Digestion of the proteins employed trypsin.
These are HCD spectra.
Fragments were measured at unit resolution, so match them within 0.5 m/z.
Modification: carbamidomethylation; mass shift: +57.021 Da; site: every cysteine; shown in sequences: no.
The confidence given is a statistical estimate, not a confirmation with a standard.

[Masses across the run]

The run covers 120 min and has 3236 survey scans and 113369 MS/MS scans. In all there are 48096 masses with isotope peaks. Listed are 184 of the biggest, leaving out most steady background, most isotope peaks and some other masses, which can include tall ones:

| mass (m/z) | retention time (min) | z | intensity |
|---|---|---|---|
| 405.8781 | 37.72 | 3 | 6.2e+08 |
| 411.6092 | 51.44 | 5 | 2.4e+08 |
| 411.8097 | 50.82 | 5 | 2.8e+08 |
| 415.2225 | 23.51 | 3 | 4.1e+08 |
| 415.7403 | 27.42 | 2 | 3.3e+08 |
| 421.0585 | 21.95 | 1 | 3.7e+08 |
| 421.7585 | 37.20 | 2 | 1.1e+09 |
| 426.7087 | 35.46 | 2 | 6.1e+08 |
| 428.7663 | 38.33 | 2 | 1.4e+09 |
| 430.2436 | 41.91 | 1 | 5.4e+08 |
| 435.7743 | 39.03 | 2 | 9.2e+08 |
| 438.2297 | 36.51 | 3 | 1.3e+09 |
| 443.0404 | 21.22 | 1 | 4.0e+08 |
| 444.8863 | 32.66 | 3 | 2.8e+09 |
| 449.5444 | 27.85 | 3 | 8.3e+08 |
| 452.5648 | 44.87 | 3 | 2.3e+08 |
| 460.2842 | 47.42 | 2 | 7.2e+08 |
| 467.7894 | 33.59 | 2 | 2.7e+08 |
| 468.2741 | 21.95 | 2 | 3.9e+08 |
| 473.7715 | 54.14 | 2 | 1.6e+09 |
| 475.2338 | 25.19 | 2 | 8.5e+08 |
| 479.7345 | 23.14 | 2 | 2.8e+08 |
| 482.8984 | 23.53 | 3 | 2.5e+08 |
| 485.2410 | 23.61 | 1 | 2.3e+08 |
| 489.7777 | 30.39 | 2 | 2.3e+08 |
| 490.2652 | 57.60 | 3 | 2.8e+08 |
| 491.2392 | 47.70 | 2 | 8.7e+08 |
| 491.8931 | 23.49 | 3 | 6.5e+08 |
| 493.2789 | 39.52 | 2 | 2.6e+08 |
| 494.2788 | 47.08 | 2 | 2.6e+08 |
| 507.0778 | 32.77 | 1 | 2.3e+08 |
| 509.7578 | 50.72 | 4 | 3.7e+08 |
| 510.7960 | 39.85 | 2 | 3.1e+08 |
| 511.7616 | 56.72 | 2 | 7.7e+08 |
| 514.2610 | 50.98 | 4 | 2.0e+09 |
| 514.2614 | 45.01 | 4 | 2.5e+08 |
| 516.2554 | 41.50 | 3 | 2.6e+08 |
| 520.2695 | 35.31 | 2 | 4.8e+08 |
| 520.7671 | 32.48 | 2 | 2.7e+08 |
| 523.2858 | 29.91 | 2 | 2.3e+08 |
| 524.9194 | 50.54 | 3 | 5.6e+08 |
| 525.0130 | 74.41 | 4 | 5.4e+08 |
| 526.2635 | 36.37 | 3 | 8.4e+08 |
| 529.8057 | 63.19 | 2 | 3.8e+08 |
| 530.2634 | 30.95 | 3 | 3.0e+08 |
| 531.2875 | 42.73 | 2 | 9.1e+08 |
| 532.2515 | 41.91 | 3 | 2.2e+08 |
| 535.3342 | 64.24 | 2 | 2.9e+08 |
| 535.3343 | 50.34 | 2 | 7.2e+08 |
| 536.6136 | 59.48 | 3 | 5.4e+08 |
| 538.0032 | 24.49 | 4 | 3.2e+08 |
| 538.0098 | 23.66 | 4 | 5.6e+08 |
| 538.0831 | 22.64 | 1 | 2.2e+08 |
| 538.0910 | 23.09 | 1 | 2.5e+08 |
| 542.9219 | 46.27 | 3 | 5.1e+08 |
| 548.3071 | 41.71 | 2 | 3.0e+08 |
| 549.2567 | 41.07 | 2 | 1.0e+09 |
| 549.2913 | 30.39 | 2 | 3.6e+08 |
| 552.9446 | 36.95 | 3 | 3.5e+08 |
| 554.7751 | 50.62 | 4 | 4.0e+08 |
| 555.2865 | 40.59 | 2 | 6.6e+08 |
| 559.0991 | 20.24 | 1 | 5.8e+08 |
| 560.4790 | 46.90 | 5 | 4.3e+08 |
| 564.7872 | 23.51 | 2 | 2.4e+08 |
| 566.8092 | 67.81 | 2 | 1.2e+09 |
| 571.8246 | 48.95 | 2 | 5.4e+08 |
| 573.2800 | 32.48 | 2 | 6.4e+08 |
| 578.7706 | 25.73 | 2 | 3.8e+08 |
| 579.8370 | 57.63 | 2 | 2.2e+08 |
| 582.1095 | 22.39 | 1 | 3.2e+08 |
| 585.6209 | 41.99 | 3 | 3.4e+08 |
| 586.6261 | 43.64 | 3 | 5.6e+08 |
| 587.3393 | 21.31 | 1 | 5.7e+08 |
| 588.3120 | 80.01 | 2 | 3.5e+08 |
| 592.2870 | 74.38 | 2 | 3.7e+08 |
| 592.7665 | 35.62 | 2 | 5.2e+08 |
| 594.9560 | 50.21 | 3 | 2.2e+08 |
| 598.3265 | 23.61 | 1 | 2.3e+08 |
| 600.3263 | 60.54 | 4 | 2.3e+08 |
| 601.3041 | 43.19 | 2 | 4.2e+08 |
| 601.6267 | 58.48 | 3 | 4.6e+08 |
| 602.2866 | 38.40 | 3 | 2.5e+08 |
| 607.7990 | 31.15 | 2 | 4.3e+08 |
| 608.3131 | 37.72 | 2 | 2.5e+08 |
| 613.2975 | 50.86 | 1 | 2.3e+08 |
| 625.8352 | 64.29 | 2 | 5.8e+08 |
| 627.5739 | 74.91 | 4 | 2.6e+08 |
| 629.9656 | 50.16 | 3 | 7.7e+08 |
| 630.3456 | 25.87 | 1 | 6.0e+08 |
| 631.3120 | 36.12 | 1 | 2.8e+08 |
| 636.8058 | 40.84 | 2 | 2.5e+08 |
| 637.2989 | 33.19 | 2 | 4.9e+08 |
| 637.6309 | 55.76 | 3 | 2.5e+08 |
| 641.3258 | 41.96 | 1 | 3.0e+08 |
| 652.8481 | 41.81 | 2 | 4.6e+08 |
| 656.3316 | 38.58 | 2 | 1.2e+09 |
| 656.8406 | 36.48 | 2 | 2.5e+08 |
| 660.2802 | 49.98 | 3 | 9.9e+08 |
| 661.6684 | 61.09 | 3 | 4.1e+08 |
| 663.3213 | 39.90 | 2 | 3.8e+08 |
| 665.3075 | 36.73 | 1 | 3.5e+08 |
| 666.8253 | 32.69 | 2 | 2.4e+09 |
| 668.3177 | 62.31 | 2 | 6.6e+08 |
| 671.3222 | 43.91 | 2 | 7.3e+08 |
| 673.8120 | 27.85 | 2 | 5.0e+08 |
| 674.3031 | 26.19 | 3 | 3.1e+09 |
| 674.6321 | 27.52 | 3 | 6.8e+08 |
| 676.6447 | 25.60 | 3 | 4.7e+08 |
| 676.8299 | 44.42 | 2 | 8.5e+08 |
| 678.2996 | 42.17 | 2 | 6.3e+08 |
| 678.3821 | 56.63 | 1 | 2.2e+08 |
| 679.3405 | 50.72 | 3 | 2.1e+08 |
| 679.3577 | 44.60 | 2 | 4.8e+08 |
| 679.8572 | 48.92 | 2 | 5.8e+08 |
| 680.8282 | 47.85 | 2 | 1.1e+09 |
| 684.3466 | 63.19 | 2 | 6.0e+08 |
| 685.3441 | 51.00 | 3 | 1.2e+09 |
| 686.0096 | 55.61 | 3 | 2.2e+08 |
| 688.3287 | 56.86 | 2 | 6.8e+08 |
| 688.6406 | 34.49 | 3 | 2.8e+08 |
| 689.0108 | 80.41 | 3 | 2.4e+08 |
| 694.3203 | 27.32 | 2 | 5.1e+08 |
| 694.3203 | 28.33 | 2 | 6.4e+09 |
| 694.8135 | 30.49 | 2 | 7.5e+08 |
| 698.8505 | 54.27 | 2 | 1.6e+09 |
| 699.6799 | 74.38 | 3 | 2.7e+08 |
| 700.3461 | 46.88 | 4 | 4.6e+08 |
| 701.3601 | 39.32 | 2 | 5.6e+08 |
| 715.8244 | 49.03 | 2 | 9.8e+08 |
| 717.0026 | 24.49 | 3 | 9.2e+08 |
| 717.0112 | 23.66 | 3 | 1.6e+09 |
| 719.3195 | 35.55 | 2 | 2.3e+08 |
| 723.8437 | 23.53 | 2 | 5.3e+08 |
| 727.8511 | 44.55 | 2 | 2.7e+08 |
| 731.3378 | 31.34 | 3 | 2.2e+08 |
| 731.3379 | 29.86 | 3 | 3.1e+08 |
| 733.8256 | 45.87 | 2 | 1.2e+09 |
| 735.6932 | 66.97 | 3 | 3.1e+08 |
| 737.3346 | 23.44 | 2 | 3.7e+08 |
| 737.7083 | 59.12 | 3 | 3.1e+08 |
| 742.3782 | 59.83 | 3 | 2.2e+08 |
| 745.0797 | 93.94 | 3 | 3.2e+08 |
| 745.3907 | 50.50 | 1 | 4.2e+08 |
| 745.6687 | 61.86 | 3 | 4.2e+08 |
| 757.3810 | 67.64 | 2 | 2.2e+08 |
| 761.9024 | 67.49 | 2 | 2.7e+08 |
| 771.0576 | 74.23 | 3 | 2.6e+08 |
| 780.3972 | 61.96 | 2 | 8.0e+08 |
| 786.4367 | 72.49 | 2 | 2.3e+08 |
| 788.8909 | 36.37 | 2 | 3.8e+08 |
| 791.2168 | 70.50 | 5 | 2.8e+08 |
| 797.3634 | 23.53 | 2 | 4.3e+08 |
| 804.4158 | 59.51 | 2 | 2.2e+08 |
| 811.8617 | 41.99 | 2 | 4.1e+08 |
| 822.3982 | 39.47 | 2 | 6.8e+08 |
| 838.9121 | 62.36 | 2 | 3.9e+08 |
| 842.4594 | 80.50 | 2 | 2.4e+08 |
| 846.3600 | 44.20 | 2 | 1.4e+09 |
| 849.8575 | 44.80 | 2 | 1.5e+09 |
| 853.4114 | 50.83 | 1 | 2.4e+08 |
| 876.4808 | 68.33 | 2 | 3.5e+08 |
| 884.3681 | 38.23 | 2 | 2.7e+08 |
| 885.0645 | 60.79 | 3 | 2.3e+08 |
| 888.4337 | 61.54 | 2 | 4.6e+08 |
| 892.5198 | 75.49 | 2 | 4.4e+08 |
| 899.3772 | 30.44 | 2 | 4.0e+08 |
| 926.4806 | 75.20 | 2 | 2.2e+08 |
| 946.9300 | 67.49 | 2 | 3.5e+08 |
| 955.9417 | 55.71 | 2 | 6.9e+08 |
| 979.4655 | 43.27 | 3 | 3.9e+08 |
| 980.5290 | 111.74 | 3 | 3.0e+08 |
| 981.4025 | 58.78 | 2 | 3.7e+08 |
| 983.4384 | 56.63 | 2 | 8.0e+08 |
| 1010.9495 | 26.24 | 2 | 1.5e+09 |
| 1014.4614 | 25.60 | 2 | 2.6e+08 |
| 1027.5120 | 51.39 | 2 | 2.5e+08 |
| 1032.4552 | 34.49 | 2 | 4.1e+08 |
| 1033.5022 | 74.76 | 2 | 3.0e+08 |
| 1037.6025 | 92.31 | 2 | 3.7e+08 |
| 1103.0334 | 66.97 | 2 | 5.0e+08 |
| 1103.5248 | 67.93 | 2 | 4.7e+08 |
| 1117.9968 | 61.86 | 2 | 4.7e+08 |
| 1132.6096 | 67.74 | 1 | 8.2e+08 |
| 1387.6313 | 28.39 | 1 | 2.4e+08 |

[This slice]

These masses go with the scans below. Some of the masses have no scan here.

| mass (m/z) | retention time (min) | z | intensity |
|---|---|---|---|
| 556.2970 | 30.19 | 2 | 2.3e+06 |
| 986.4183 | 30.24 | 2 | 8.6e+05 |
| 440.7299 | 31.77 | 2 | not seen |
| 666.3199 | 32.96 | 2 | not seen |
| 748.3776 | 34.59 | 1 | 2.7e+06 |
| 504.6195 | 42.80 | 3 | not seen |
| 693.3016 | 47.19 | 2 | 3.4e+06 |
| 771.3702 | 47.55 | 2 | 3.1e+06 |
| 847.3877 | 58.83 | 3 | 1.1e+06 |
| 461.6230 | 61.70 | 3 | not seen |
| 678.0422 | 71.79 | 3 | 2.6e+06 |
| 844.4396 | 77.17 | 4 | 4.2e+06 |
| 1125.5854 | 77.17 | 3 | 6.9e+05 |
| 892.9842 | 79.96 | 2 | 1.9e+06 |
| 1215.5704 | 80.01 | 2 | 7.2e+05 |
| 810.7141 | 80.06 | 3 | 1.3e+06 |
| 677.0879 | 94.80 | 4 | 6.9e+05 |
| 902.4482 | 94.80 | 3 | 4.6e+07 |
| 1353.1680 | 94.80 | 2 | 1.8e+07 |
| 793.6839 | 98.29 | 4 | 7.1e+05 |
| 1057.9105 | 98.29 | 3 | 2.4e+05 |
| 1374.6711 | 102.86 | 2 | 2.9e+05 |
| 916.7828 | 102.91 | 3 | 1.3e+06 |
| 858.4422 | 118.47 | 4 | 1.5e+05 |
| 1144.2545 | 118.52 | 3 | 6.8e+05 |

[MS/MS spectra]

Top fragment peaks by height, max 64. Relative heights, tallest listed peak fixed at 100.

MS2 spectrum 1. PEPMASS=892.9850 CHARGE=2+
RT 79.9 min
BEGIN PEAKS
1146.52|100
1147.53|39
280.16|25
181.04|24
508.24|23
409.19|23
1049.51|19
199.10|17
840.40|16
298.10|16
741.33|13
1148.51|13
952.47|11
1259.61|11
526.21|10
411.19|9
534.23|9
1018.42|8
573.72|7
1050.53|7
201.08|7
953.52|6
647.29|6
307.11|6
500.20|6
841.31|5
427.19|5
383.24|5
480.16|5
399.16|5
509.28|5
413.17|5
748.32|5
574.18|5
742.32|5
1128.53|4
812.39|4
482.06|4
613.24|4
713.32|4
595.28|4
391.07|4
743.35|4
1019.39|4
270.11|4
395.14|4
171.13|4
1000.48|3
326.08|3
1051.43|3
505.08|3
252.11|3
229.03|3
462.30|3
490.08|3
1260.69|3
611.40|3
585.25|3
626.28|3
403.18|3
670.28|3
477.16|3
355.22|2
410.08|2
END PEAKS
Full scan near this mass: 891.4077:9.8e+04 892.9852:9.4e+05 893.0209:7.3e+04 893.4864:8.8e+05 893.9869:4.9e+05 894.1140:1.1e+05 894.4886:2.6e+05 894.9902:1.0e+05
Candidate: DLPTVLPPGFTIGAVCK
Assignment confidence: 99%
Explained peaks:
a2	201.08
b2	229.03
a3	298.10
y2	307.11
b3	326.08
a4	399.16
b4-H2O	409.19
b4-H2O M+1	410.08
b4	427.19
y4	477.16
b5-H2O	508.24
b5-H2O M+1	509.28
b5	526.21
y5	534.23
y11++	573.72
a6	611.40
y6	647.29
y7	748.32
y9	952.47
y9 M+1	953.52
y10	1049.51
y10 M+1	1050.53
y11-H2O	1128.53
y11	1146.52
y11 M+1	1147.53
y12	1259.61
y12 M+1	1260.69

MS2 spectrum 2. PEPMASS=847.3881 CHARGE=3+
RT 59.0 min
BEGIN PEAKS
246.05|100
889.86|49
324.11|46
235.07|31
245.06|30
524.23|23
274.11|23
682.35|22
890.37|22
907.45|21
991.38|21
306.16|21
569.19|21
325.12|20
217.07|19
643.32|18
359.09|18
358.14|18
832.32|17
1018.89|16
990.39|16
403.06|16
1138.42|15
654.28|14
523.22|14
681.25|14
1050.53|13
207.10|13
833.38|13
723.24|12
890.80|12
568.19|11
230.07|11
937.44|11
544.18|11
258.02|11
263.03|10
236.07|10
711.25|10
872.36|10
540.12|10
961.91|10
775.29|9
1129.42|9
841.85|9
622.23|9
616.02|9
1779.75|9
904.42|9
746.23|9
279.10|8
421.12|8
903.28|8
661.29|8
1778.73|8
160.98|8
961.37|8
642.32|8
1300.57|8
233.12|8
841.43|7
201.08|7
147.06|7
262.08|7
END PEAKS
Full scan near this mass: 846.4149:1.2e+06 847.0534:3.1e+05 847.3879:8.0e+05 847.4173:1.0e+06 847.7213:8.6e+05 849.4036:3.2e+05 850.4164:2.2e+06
Candidate: CIETPCPPDYQRDPVSGFCLK at M+1
Assignment confidence: 90%
Explained peaks:
y1	147.06
a2	246.05
b2	274.11
b3	403.06
y11++	654.28
b11++	681.25
y6	711.25
y14++	841.85
y15++	889.86
y8	907.45
b8-H2O	937.44
y17++	1018.89
y15	1778.73
y15 M+1	1779.75

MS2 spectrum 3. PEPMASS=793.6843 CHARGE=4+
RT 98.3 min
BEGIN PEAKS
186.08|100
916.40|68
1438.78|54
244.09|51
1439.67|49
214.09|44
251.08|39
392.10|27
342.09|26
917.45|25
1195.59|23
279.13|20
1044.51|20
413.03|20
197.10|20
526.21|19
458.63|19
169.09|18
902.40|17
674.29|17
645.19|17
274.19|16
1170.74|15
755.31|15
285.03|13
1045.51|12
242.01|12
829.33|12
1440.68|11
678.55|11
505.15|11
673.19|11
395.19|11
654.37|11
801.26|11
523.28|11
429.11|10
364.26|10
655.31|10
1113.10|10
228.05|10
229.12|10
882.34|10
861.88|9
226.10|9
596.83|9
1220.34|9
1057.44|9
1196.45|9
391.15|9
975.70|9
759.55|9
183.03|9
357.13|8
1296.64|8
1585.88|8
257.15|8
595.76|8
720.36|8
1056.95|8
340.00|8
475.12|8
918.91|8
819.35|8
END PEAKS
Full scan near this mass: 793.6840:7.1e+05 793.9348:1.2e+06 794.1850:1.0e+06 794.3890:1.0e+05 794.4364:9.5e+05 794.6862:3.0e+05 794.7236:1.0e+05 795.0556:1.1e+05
Candidate: NVQLDYVDLYIIHFPLALKPGEELFPK
Assignment confidence: 99%
Explained peaks:
a2	186.08
b2-NH3	197.10
b2	214.09
y2-H2O	226.10
y2	244.09
b3	342.09
y3	391.15
y13++	720.36
y7-H2O	801.26
y7	819.35
y15++	861.88
y8	916.40
y8 M+1	917.45
y16++	918.91
y9	1044.51
y9 M+1	1045.51
y18++	1056.95
y19++	1113.10
y20++	1170.74
a10	1195.59
y21++	1220.34
y13	1438.78
y13 M+1	1439.67
y14	1585.88

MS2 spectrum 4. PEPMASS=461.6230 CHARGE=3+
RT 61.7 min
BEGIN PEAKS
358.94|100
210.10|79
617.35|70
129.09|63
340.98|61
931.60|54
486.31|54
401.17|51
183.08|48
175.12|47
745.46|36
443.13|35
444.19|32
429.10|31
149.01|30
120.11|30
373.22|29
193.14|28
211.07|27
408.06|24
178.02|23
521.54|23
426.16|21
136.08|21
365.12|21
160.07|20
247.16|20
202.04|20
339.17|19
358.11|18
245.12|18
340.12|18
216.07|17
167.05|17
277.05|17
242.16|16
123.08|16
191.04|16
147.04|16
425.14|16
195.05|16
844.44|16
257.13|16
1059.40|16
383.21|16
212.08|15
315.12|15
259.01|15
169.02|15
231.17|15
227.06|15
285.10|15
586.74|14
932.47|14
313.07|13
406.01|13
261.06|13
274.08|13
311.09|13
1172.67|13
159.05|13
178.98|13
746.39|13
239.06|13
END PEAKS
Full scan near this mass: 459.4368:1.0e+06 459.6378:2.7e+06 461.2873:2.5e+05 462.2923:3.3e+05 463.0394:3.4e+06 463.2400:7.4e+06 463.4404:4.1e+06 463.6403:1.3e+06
Candidate: LPLQSVKMLVVR
Assignment confidence: 99%
Explained peaks:
y1	175.12
a2	183.08
b2-H2O	193.14
y2-NH3	257.13
y2	274.08
y3	373.22
y4	486.31
y10++	586.74
y5	617.35
y6	745.46
y6 M+1	746.39
y7	844.44
y8	931.60
y8 M+1	932.47
y10	1172.67

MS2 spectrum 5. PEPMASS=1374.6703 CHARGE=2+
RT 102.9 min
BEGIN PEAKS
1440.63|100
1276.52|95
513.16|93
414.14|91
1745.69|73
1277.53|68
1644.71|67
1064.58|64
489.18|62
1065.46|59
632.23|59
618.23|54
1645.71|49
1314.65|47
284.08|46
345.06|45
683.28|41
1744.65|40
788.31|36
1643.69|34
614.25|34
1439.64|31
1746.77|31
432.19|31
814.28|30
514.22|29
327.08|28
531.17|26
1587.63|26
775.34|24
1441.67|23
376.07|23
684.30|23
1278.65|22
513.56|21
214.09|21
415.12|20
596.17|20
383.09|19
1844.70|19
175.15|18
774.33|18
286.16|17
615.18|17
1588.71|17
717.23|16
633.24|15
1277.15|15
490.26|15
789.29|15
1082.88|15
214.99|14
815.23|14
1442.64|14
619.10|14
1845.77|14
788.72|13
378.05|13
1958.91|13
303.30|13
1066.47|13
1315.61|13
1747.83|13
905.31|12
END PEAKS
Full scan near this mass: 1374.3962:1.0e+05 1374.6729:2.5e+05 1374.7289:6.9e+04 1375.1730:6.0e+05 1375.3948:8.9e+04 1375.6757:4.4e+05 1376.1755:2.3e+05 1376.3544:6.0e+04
Candidate: (+43.01)-STLSVTCLVTGFYPDYIAVEWQR
Assignment confidence: 90%
Explained peaks:
y1	175.15
b2-H2O	214.09
y2-NH3	286.16
b3-H2O	327.08
b3	345.06
b4-H2O	414.14
b4-H2O M+1	415.12
b4	432.19
y3	489.18
y3 M+1	490.26
b5-H2O	513.16
b5	531.17
b6-H2O	614.25
b6-H2O M+1	615.18
y4	618.23
y4 M+1	619.10
b6	632.23
b6 M+1	633.24
y5	717.23
b7-H2O	774.33
y6	788.31
b8	905.31
y8	1064.58
y10	1276.52
y11	1439.64
y13	1643.69
y14	1744.65

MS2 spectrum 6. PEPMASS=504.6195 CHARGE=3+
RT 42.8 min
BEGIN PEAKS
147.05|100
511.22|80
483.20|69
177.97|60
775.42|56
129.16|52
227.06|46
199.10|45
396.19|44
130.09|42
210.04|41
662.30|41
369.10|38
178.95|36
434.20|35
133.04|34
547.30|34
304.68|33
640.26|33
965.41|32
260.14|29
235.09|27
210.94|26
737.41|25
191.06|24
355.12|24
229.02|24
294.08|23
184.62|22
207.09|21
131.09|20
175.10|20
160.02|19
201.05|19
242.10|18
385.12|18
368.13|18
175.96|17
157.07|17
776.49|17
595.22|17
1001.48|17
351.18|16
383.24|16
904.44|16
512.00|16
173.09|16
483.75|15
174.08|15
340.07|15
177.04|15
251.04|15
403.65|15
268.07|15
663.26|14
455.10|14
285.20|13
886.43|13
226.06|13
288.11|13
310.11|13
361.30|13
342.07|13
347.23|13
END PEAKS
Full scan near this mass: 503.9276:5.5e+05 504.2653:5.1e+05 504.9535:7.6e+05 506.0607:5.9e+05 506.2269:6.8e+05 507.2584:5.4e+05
Candidate: RKPEPELDLSSIK
Assignment confidence: 99%
Explained peaks:
a1	129.16
y1	147.05
y2-H2O	242.10
y2	260.14
b2	285.20
b5++	304.68
y3	347.23
b6++	369.10
y4	434.20
b8++	483.20
b4	511.22
y5	547.30
y6	662.30
y6 M+1	663.26
b6	737.41
y7	775.42
y7 M+1	776.49
y8-H2O	886.43
y8	904.44
b8	965.41
y9	1001.48

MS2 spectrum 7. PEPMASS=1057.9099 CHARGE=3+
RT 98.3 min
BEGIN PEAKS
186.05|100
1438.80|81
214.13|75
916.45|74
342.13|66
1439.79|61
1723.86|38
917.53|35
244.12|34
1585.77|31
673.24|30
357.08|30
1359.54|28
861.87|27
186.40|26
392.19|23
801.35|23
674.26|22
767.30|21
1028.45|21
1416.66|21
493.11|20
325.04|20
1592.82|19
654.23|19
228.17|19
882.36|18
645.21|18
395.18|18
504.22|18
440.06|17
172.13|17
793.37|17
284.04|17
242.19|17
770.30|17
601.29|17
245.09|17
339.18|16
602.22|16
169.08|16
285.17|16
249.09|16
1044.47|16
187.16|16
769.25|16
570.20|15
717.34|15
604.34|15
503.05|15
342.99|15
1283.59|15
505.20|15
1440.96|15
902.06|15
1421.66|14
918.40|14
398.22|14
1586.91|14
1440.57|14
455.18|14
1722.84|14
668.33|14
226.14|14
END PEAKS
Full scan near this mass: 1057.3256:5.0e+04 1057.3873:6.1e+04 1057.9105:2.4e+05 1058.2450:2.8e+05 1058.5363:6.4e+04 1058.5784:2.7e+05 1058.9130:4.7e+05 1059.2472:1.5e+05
Same neutral mass as scan 3, in a different charge state and at about the same time. The peaks in common include scan 3's b2, b3, y2, y8, y9, y13, y14 and y15++.
Candidate: NVQLDYVDLYIIHFPLALKPGEELFPK
Assignment confidence: 90%
Explained peaks:
a2	186.05
b2	214.13
y2-H2O	226.14
b4++	228.17
y2	244.12
b3-NH3	325.04
b3	342.13
b4	455.18
y4	504.22
b5	570.20
y14++	793.37
y7-H2O	801.35
y15++	861.87
y8	916.45
y8 M+1	917.53
y9	1044.47
y23++	1359.54
y13	1438.80
y13 M+1	1439.79
y14	1585.77
y14 M+1	1586.91
y15	1722.84

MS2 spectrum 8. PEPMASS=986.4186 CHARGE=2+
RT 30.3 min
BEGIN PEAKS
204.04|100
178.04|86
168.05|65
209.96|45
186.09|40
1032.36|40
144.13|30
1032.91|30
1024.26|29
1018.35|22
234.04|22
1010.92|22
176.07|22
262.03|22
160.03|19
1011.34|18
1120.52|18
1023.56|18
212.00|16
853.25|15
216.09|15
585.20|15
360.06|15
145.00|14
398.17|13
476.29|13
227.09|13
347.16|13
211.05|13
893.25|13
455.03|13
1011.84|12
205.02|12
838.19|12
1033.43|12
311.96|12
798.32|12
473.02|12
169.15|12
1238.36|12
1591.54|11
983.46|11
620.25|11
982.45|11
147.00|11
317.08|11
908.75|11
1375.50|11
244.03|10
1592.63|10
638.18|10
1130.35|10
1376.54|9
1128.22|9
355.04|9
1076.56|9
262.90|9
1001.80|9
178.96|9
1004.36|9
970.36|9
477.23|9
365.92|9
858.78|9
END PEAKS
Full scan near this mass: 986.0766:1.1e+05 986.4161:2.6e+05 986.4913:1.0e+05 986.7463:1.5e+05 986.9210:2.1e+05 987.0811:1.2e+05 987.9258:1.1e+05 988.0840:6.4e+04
Candidate: SGVEEPEPEPEATEGDGDK
Assignment confidence: 90%
Explained peaks:
y1	147.00
a3	216.09
b3	244.03
y2	262.03
b4-H2O	355.04
y6	620.25
y10	1018.35
y11-NH3	1130.35

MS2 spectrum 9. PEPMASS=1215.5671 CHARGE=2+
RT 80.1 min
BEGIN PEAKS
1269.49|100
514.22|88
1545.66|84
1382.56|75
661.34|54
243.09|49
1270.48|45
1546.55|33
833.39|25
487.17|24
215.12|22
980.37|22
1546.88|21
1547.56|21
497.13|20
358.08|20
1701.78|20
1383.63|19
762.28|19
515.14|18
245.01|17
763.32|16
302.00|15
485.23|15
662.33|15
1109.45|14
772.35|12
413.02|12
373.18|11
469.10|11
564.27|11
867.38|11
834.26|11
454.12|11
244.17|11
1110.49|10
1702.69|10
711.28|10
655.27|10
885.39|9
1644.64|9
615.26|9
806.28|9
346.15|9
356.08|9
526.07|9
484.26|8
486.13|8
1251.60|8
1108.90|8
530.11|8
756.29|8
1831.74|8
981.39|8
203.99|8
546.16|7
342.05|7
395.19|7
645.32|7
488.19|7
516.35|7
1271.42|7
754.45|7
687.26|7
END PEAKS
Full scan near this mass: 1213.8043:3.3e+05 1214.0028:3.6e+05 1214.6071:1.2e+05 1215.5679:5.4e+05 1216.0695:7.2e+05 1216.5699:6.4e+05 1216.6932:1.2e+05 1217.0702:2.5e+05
Candidate: LELEDEGVYICEFATFPAGNR
Assignment confidence: 99%
Explained peaks:
a2	215.12
b2	243.09
y3	346.15
b3	356.08
b4	485.23
y5-NH3	497.13
y5	514.22
y5 M+1	515.14
y10-H2O++	546.16
y6	661.34
y6 M+1	662.33
b6-H2O	711.28
y7	762.28
y8	833.39
y8 M+1	834.26
b8-H2O	867.38
b8	885.39
y9	980.37
y9 M+1	981.39
y10	1109.45
y10 M+1	1110.49
y11-H2O	1251.60
y11	1269.49
y11 M+1	1270.48
y12	1382.56
y12 M+1	1383.63
y13	1545.66
y13 M+1	1546.55
y14	1644.64
y15	1701.78
y15 M+1	1702.69

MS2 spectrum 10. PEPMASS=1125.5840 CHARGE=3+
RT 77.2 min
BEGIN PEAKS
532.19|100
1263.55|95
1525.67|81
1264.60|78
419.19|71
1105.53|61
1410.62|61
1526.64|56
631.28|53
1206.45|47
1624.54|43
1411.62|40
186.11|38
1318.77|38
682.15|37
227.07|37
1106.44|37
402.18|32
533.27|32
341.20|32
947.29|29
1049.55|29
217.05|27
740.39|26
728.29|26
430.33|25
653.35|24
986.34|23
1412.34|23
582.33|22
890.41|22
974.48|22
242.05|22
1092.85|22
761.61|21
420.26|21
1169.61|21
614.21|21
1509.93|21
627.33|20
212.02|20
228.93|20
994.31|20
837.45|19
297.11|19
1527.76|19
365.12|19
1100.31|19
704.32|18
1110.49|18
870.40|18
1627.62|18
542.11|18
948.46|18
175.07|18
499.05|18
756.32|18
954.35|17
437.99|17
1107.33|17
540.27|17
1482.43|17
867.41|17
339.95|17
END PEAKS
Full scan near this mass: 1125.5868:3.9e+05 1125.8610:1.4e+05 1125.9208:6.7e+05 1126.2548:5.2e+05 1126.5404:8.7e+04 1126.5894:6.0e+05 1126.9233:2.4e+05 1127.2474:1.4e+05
Candidate: IKANLLSPFGKNPELQVDFGTGTGEGGDIPFR
Assignment confidence: 99%
Explained peaks:
y1	175.07
b2	242.05
y3-NH3	402.18
y3	419.19
y3 M+1	420.26
y4	532.19
y4 M+1	533.27
b5	540.27
b6	653.35
y6	704.32
b7	740.39
b8	837.45
b16-NH3++ or b16-H2O++	867.41
y8	890.41
y9	947.29
y9 M+1	948.46
b18-NH3++ or b18-H2O++	974.48
b29+++	986.34
y11	1105.53
y11 M+1	1106.44
b11	1169.61
y12	1206.45
y13	1263.55
y13 M+1	1264.60
y14	1410.62
y14 M+1	1411.62
b14	1509.93
y15	1525.67
y15 M+1	1526.64

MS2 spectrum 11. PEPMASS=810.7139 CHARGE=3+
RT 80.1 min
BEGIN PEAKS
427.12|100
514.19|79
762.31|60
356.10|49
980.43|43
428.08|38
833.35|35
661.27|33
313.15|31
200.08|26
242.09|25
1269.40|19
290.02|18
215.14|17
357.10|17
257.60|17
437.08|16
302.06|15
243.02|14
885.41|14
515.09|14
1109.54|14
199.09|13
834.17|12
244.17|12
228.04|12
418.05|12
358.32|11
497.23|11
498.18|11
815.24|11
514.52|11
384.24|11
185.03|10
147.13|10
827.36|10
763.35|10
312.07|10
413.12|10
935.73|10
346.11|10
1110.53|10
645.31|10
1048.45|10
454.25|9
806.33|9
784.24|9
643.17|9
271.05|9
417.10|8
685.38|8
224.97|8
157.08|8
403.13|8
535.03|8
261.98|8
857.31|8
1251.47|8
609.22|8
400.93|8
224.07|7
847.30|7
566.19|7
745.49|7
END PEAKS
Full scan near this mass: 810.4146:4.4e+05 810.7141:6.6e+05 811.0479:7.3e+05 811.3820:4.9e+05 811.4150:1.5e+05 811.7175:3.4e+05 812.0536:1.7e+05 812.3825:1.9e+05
Same neutral mass as scan 9, in a different charge state and at about the same time. The peaks in common include scan 9's y3, y5, y6, y7, y8, y9, y10 and y11.
Candidate: LELEDEGVYICEFATFPAGNR
Assignment confidence: 99%
Explained peaks:
y1-H2O	157.08
a2	215.14
b2-H2O	224.97
y5++	257.60
y2-H2O	271.05
y3	346.11
b3	356.10
b3 M+1	357.10
y4	417.10
y5	514.19
y6	661.27
y7	762.31
y7 M+1	763.35
y8	833.35
y8 M+1	834.17
a8	857.31
b8 or b15++	885.41
y9	980.43
b9	1048.45
y10	1109.54
y10 M+1	1110.53
y11-H2O	1251.47
y11	1269.40

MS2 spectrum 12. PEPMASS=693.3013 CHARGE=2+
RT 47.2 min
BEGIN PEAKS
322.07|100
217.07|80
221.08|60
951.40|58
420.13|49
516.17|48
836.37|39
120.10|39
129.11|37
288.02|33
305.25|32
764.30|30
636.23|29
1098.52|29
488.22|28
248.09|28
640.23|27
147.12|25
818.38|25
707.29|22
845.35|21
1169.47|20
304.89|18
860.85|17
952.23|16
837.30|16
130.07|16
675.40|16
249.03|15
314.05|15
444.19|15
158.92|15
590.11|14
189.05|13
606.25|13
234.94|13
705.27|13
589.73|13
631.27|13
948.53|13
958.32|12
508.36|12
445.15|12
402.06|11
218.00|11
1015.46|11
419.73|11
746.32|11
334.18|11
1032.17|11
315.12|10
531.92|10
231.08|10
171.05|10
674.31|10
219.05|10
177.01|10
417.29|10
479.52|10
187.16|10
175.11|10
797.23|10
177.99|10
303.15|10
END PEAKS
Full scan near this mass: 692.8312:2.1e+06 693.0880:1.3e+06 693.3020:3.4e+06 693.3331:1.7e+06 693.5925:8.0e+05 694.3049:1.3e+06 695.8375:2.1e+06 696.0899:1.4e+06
Candidate: TDAFDEAQADFR
Assignment confidence: 99%
Explained peaks:
imm(F)	120.10
y1	175.11
a2	189.05
b2	217.07
b3	288.02
y2	322.07
y3-NH3	420.13
y5	636.23
y6	707.29
y7-H2O	818.38
y7	836.37
y7 M+1	837.30
y8	951.40
y8 M+1	952.23
y9	1098.52
y10	1169.47

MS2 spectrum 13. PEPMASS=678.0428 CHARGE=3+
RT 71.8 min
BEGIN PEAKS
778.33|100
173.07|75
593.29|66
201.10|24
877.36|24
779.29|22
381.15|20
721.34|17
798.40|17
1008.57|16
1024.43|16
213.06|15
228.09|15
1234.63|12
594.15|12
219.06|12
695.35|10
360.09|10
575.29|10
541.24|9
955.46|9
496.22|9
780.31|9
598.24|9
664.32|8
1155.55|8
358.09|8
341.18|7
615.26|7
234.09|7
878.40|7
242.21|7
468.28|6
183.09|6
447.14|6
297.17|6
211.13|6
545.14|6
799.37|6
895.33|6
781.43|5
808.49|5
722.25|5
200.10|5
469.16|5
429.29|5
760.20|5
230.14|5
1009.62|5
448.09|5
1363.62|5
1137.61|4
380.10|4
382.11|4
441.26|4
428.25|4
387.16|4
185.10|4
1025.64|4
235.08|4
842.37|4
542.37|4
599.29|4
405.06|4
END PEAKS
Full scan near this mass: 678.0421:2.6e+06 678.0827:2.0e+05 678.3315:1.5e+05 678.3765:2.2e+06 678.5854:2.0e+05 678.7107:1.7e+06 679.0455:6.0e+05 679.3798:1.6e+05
Candidate: TVLNLKEPLFVGGAPDFSK
Assignment confidence: 99%
Explained peaks:
a2	173.07
b2-H2O	183.09
b2	201.10
y2	234.09
y3	381.15
y3 M+1	382.11
b4	428.25
y4	496.22
b5	541.24
b5 M+1	542.37
y5-H2O	575.29
y5	593.29
y5 M+1	594.15
y6	664.32
y7	721.34
y7 M+1	722.25
y8	778.33
y8 M+1	779.29
b7	798.40
b7 M+1	799.37
y9	877.36
b9	1008.57
b9 M+1	1009.62
y10	1024.43
b10	1155.55
y12	1234.63
y13	1363.62

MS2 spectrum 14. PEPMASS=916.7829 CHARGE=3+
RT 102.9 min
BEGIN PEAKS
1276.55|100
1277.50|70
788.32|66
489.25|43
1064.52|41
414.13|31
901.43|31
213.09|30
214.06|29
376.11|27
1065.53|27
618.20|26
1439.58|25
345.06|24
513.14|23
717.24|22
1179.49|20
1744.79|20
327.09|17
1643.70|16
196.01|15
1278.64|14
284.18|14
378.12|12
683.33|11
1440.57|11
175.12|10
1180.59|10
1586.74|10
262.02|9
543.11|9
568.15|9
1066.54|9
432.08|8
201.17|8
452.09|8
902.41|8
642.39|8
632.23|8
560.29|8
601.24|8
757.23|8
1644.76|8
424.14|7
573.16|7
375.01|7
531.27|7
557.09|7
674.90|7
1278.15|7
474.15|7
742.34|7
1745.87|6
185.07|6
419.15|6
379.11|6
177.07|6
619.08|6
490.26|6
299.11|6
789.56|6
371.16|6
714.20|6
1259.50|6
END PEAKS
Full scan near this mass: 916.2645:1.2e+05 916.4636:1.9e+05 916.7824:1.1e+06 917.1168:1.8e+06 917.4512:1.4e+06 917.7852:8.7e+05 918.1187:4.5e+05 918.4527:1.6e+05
Same neutral mass as scan 5, at another charge and at about the same time. Shared peaks include scan 5's y4, y5, y6, y8, y10, y11, y13 and y14.
Candidate: (+43.01)-STLSVTCLVTGFYPDYIAVEWQR
Assignment confidence: 85%
Other contenders: something else (confidence 15%)
Explained peaks:
y1	175.12
b3-H2O	327.09
b3	345.06
b4-H2O	414.13
b4	432.08
y3	489.25
y3 M+1	490.26
b5-H2O	513.14
b5	531.27
y4-NH3	601.24
y4	618.20
y4 M+1	619.08
b6	632.23
y5	717.24
y6	788.32
y7	901.43
y7 M+1	902.41
y8	1064.52
y8 M+1	1065.53
y9	1179.49
y9 M+1	1180.59
y10	1276.55
y10 M+1	1277.50
y11	1439.58
y11 M+1	1440.57
y12	1586.74
y13	1643.70
y13 M+1	1644.76
y14	1744.79
y14 M+1	1745.87

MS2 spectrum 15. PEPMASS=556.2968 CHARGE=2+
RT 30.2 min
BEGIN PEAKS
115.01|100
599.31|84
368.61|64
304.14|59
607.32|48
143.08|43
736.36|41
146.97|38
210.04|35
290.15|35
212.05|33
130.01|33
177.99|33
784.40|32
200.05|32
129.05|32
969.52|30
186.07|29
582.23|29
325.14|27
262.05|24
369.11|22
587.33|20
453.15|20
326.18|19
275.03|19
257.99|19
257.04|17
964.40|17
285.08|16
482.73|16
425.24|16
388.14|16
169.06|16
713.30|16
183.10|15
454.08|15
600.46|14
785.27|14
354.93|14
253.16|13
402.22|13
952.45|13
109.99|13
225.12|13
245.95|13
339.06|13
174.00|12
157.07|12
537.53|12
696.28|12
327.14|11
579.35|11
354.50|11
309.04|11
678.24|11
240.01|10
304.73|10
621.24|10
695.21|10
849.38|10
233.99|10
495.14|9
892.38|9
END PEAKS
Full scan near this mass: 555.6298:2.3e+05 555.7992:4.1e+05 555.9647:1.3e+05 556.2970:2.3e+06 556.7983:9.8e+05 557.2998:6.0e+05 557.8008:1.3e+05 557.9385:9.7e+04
Candidate: (+43.01)-VGQANPNLQK
Assignment confidence: 85%
Other contenders: something else (confidence 15%)
Explained peaks:
a1	115.01
y1-H2O	129.05
y1-NH3	130.01
b1	143.08
y1	146.97
b2	200.05
y2	275.03
y3	388.14
b5-H2O	495.14
a6 or y5-NH3	582.23
y5	599.31
y5 M+1	600.46
a7 or y6-NH3	696.28
y6	713.30
y7	784.40
y7 M+1	785.27
y9-NH3	952.45
y9	969.52

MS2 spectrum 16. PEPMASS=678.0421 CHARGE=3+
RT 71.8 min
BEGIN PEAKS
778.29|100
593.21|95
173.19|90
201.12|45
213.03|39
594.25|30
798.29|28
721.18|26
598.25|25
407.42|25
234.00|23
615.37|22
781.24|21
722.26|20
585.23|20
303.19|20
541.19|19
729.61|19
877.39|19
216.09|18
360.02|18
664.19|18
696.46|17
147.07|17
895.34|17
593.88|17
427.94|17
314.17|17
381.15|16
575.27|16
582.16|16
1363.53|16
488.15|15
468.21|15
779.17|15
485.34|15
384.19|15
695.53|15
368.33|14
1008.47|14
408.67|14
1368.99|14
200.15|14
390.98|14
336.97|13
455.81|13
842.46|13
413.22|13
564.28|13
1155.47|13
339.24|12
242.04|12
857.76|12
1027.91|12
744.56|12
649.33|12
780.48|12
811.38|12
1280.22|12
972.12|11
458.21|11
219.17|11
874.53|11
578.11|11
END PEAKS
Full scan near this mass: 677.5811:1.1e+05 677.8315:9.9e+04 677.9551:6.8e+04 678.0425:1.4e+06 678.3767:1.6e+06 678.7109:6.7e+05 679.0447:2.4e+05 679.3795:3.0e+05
The same precursor as scan 13 and at about the same time. Recurring here: that scan's b10, y2, y3, y5, y6, y7, y8 and y13.
Candidate: TVLNLKEPLFVGGAPDFSK
Assignment confidence: 99%
Explained peaks:
y1	147.07
a2	173.19
b2	201.12
y2	234.00
b3	314.17
y3	381.15
b5	541.19
b10++	578.11
y5	593.21
y6	664.19
y7	721.18
y8	778.29
y8 M+1	779.17
b7	798.29
y9 or b8-H2O	877.39
b8	895.34
b9	1008.47
b10	1155.47
y13	1363.53

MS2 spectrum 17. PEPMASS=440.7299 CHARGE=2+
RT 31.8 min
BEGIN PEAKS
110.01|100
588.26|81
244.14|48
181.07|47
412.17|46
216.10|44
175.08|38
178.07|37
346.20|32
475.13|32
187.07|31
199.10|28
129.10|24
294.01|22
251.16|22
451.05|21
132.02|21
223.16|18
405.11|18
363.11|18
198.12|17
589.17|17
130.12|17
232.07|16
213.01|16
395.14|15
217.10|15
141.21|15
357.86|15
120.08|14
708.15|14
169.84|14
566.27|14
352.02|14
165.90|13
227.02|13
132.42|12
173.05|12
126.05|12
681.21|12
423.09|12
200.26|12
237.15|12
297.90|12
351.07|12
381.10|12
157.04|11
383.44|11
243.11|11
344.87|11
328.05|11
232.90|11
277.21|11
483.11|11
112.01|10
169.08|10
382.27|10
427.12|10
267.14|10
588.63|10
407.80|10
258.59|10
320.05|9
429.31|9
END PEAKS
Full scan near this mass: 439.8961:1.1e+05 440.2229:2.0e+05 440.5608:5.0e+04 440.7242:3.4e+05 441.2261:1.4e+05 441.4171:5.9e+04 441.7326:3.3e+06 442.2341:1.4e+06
Candidate: none found

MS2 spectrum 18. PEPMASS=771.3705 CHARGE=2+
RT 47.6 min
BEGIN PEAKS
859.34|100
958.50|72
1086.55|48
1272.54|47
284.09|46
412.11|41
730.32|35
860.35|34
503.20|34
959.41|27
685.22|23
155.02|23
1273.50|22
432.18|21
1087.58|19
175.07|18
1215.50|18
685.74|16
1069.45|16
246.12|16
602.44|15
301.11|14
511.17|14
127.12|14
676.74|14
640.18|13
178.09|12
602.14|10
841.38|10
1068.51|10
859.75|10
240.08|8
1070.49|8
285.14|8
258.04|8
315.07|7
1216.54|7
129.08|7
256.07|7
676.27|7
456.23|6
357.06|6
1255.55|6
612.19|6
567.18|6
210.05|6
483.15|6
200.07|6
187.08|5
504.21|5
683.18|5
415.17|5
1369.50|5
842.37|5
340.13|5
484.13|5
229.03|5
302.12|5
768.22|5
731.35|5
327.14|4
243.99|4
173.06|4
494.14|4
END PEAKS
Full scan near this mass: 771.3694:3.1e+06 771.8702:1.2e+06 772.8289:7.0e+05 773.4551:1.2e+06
Candidate: GDPGEQVEQVAWAR
Assignment confidence: 99%
Explained peaks:
b2-H2O	155.02
b2	173.06
y1	175.07
y2-NH3	229.03
y2	246.12
b4	327.14
y3-NH3	415.17
y3	432.18
b5	456.23
y4	503.20
y4 M+1	504.21
b6-NH3	567.18
y5	602.44
y12-H2O++	676.27
b7	683.18
y12++	685.22
y6	730.32
y6 M+1	731.35
y7-H2O	841.38
y7	859.34
y8	958.50
y8 M+1	959.41
y9-H2O	1068.51
y9-NH3	1069.45
y9-NH3 M+1	1070.49
y9	1086.55
y9 M+1	1087.58
y10	1215.50
y10 M+1	1216.54
y11-NH3	1255.55
y11	1272.54
y11 M+1	1273.50
y12	1369.50

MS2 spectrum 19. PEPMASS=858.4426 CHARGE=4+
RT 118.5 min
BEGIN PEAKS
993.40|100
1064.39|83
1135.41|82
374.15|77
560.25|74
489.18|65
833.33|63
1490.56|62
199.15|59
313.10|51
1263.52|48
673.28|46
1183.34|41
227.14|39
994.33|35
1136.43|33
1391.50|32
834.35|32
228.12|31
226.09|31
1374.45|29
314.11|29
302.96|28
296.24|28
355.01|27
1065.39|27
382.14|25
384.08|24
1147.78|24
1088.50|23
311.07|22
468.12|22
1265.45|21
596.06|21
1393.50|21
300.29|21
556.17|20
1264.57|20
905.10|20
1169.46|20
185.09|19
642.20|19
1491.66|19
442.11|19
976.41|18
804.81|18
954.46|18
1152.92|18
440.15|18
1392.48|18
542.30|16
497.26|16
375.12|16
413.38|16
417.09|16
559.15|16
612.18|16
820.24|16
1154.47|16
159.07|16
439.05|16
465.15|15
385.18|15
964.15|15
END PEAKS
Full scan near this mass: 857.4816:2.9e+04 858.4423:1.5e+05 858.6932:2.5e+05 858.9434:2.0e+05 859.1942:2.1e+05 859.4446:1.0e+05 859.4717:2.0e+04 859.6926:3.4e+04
Candidate: LISVFSSPQELGASLAQLVVQQAACCLADAGAR
Assignment confidence: 99%
Explained peaks:
a2	199.15
b2	227.14
y3	302.96
y4	374.15
y4 M+1	375.12
y8++	417.09
y5	489.18
y9++	497.26
b5-H2O or y6-H2O	542.30
y6 or b5	560.25
y7	673.28
y8	833.33
y8 M+1	834.35
y9-NH3	976.41
y9	993.40
y9 M+1	994.33
y10	1064.39
y10 M+1	1065.39
b10	1088.50
y11	1135.41
y11 M+1	1136.43
y12	1263.52
y12 M+1	1264.57
y13-NH3	1374.45
y13	1391.50
y13 M+1	1392.48
y14	1490.56
y14 M+1	1491.66

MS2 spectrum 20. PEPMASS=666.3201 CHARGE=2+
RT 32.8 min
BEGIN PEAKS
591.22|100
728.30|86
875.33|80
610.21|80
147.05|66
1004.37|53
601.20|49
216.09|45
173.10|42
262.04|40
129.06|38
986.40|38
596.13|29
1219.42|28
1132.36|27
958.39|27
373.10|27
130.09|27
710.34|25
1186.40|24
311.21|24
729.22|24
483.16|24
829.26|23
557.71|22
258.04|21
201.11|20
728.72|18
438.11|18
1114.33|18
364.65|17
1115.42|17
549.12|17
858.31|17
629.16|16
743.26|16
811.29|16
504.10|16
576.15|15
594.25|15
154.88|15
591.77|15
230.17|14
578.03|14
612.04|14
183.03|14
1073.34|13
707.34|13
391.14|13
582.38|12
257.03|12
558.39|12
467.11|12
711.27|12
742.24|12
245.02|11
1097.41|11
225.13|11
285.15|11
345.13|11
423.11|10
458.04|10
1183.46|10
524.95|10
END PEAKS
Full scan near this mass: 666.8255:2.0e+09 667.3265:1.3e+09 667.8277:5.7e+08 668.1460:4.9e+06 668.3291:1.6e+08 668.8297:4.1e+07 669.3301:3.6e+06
Candidate: QSPECKPEIDK at M+1
Assignment confidence: 95%
Explained peaks:
y1-H2O	129.06
y1	147.05
b2	216.09
y2-NH3	245.02
y2	262.04
a3	285.15
y4	504.10
y9++	558.39
y5	601.20
y9-H2O	1097.41
y9	1115.42

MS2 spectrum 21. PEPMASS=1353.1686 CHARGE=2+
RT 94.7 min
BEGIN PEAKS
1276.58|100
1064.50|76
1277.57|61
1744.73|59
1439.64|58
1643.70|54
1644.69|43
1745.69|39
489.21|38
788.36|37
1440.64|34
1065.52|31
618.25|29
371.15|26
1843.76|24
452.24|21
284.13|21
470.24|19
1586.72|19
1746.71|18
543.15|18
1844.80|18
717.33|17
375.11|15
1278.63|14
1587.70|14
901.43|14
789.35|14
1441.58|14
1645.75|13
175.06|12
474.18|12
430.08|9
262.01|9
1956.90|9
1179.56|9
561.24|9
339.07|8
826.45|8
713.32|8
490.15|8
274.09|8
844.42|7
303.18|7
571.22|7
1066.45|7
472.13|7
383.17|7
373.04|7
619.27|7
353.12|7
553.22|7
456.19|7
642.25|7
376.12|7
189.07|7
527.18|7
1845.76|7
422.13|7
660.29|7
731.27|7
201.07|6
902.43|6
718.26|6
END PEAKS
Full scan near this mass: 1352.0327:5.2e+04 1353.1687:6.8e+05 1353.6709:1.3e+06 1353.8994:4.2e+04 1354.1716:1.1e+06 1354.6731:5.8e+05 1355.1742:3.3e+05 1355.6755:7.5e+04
Relative to scan 5, the neutral mass is about 43.00 Da lighter. The peaks in common include scan 5's y4, y5, y6, y8, y10, y11, y13 and y14.
Candidate: STLSVTCLVTGFYPDYIAVEWQR
Assignment confidence: 99%
Explained peaks:
y1	175.06
b2	189.07
a3	274.09
b3-H2O	284.13
y2	303.18
b4-H2O	371.15
b5-H2O	470.24
y3-NH3	472.13
y3	489.21
y3 M+1	490.15
a6	561.24
b6-H2O	571.22
y4	618.25
y4 M+1	619.27
y5	717.33
y5 M+1	718.26
b7-H2O	731.27
y6	788.36
y6 M+1	789.35
b8-H2O	844.42
y7	901.43
y7 M+1	902.43
y8	1064.50
y8 M+1	1065.52
y9	1179.56
y10	1276.58
y10 M+1	1277.57
y11	1439.64
y11 M+1	1440.64
y12	1586.72
y12 M+1	1587.70
y13	1643.70
y13 M+1	1644.69
y14	1744.73
y14 M+1	1745.69
y15	1843.76
y15 M+1	1844.80
y16	1956.90

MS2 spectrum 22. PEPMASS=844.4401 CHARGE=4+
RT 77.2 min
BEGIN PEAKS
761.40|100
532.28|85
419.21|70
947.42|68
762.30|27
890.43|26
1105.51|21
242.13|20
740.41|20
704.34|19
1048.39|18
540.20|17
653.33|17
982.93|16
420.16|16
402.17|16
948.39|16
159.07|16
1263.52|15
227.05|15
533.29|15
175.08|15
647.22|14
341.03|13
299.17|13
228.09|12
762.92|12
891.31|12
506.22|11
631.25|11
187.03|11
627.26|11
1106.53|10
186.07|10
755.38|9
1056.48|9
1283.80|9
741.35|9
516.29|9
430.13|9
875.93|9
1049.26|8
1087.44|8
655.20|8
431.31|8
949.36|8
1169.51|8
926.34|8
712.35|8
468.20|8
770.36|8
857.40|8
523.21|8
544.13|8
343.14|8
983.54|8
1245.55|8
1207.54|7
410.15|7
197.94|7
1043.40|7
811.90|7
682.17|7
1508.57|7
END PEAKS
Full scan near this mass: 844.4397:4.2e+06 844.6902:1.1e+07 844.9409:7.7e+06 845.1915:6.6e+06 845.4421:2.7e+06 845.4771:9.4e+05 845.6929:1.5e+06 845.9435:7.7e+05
Same neutral mass as scan 10, in a different charge state and at about the same time. Recurring here: that scan's y1, y3, y4, y6, y8, y9, y11 and y13.
Candidate: IKANLLSPFGKNPELQVDFGTGTGEGGDIPFR
Assignment confidence: 99%
Explained peaks:
y1	175.08
b2	242.13
y3-NH3	402.17
b4-NH3	410.15
y3	419.21
y3 M+1	420.16
b5-NH3	523.21
y4	532.28
y4 M+1	533.29
b5	540.20
y5	647.22
b6	653.33
y6	704.34
b7	740.41
b7 M+1	741.35
b14++	755.38
y7	761.40
y7 M+1	762.30
b15++	811.90
b16++	875.93
y8	890.43
y8 M+1	891.31
y9	947.42
y9 M+1	948.39
b18++	982.93
y10	1048.39
y10 M+1	1049.26
b19++	1056.48
y11-H2O	1087.44
y11	1105.51
y11 M+1	1106.53
y13-H2O	1245.55
y13	1263.52
b12	1283.80
y15-NH3	1508.57

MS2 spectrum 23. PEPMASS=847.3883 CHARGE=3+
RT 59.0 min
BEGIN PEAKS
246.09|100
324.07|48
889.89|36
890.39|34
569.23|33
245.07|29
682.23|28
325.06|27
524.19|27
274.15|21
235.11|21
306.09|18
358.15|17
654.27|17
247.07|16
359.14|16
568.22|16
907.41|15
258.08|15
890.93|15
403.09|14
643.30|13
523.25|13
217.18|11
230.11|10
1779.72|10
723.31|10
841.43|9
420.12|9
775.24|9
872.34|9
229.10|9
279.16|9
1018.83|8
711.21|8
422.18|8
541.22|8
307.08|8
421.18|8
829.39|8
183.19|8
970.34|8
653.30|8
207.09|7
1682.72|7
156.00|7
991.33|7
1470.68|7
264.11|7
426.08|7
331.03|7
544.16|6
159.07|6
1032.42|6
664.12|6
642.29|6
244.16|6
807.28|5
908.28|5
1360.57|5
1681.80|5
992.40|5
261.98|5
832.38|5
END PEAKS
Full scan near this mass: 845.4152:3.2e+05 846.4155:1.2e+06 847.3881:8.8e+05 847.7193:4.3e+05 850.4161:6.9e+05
Candidate: CIETPCPPDYQRDPVSGFCLK at M+1
Assignment confidence: 98%
Explained peaks:
a2	246.09
b2	274.15
b3	403.09
y3	420.12
y11++	654.27
y6	711.21
y14-H2O++	832.38
y15++	889.89
y8	907.41
y8 M+1	908.28
y16++	970.34
y17++	1018.83
y14	1681.80
y14 M+1	1682.72

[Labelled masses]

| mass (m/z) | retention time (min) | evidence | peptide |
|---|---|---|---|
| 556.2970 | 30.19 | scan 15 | (+43.01)-VGQANPNLQK |
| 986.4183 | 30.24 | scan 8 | SGVEEPEPEPEATEGDGDK |
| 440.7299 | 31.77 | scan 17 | unknown |
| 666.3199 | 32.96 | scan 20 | QSPECKPEIDK at M+1 |
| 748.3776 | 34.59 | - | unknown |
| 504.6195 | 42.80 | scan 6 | RKPEPELDLSSIK |
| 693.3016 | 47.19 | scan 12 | TDAFDEAQADFR |
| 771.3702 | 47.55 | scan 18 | GDPGEQVEQVAWAR |
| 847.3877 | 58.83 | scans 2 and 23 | CIETPCPPDYQRDPVSGFCLK at M+1 |
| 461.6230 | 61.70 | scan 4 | LPLQSVKMLVVR |
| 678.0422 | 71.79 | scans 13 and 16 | TVLNLKEPLFVGGAPDFSK |
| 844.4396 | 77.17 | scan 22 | IKANLLSPFGKNPELQVDFGTGTGEGGDIPFR |
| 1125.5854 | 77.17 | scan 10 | IKANLLSPFGKNPELQVDFGTGTGEGGDIPFR |
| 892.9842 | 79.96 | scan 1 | DLPTVLPPGFTIGAVCK |
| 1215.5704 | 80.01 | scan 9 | LELEDEGVYICEFATFPAGNR |
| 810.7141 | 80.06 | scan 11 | LELEDEGVYICEFATFPAGNR |
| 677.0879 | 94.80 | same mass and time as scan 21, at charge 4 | STLSVTCLVTGFYPDYIAVEWQR |
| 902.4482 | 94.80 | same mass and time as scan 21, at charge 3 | STLSVTCLVTGFYPDYIAVEWQR |
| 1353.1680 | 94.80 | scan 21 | STLSVTCLVTGFYPDYIAVEWQR |
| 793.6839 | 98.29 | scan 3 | NVQLDYVDLYIIHFPLALKPGEELFPK |
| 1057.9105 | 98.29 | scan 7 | NVQLDYVDLYIIHFPLALKPGEELFPK |
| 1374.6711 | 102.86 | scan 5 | (+43.01)-STLSVTCLVTGFYPDYIAVEWQR |
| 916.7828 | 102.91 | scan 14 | (+43.01)-STLSVTCLVTGFYPDYIAVEWQR |
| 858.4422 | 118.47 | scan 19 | LISVFSSPQELGASLAQLVVQQAACCLADAGAR |
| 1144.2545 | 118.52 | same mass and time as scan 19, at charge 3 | LISVFSSPQELGASLAQLVVQQAACCLADAGAR |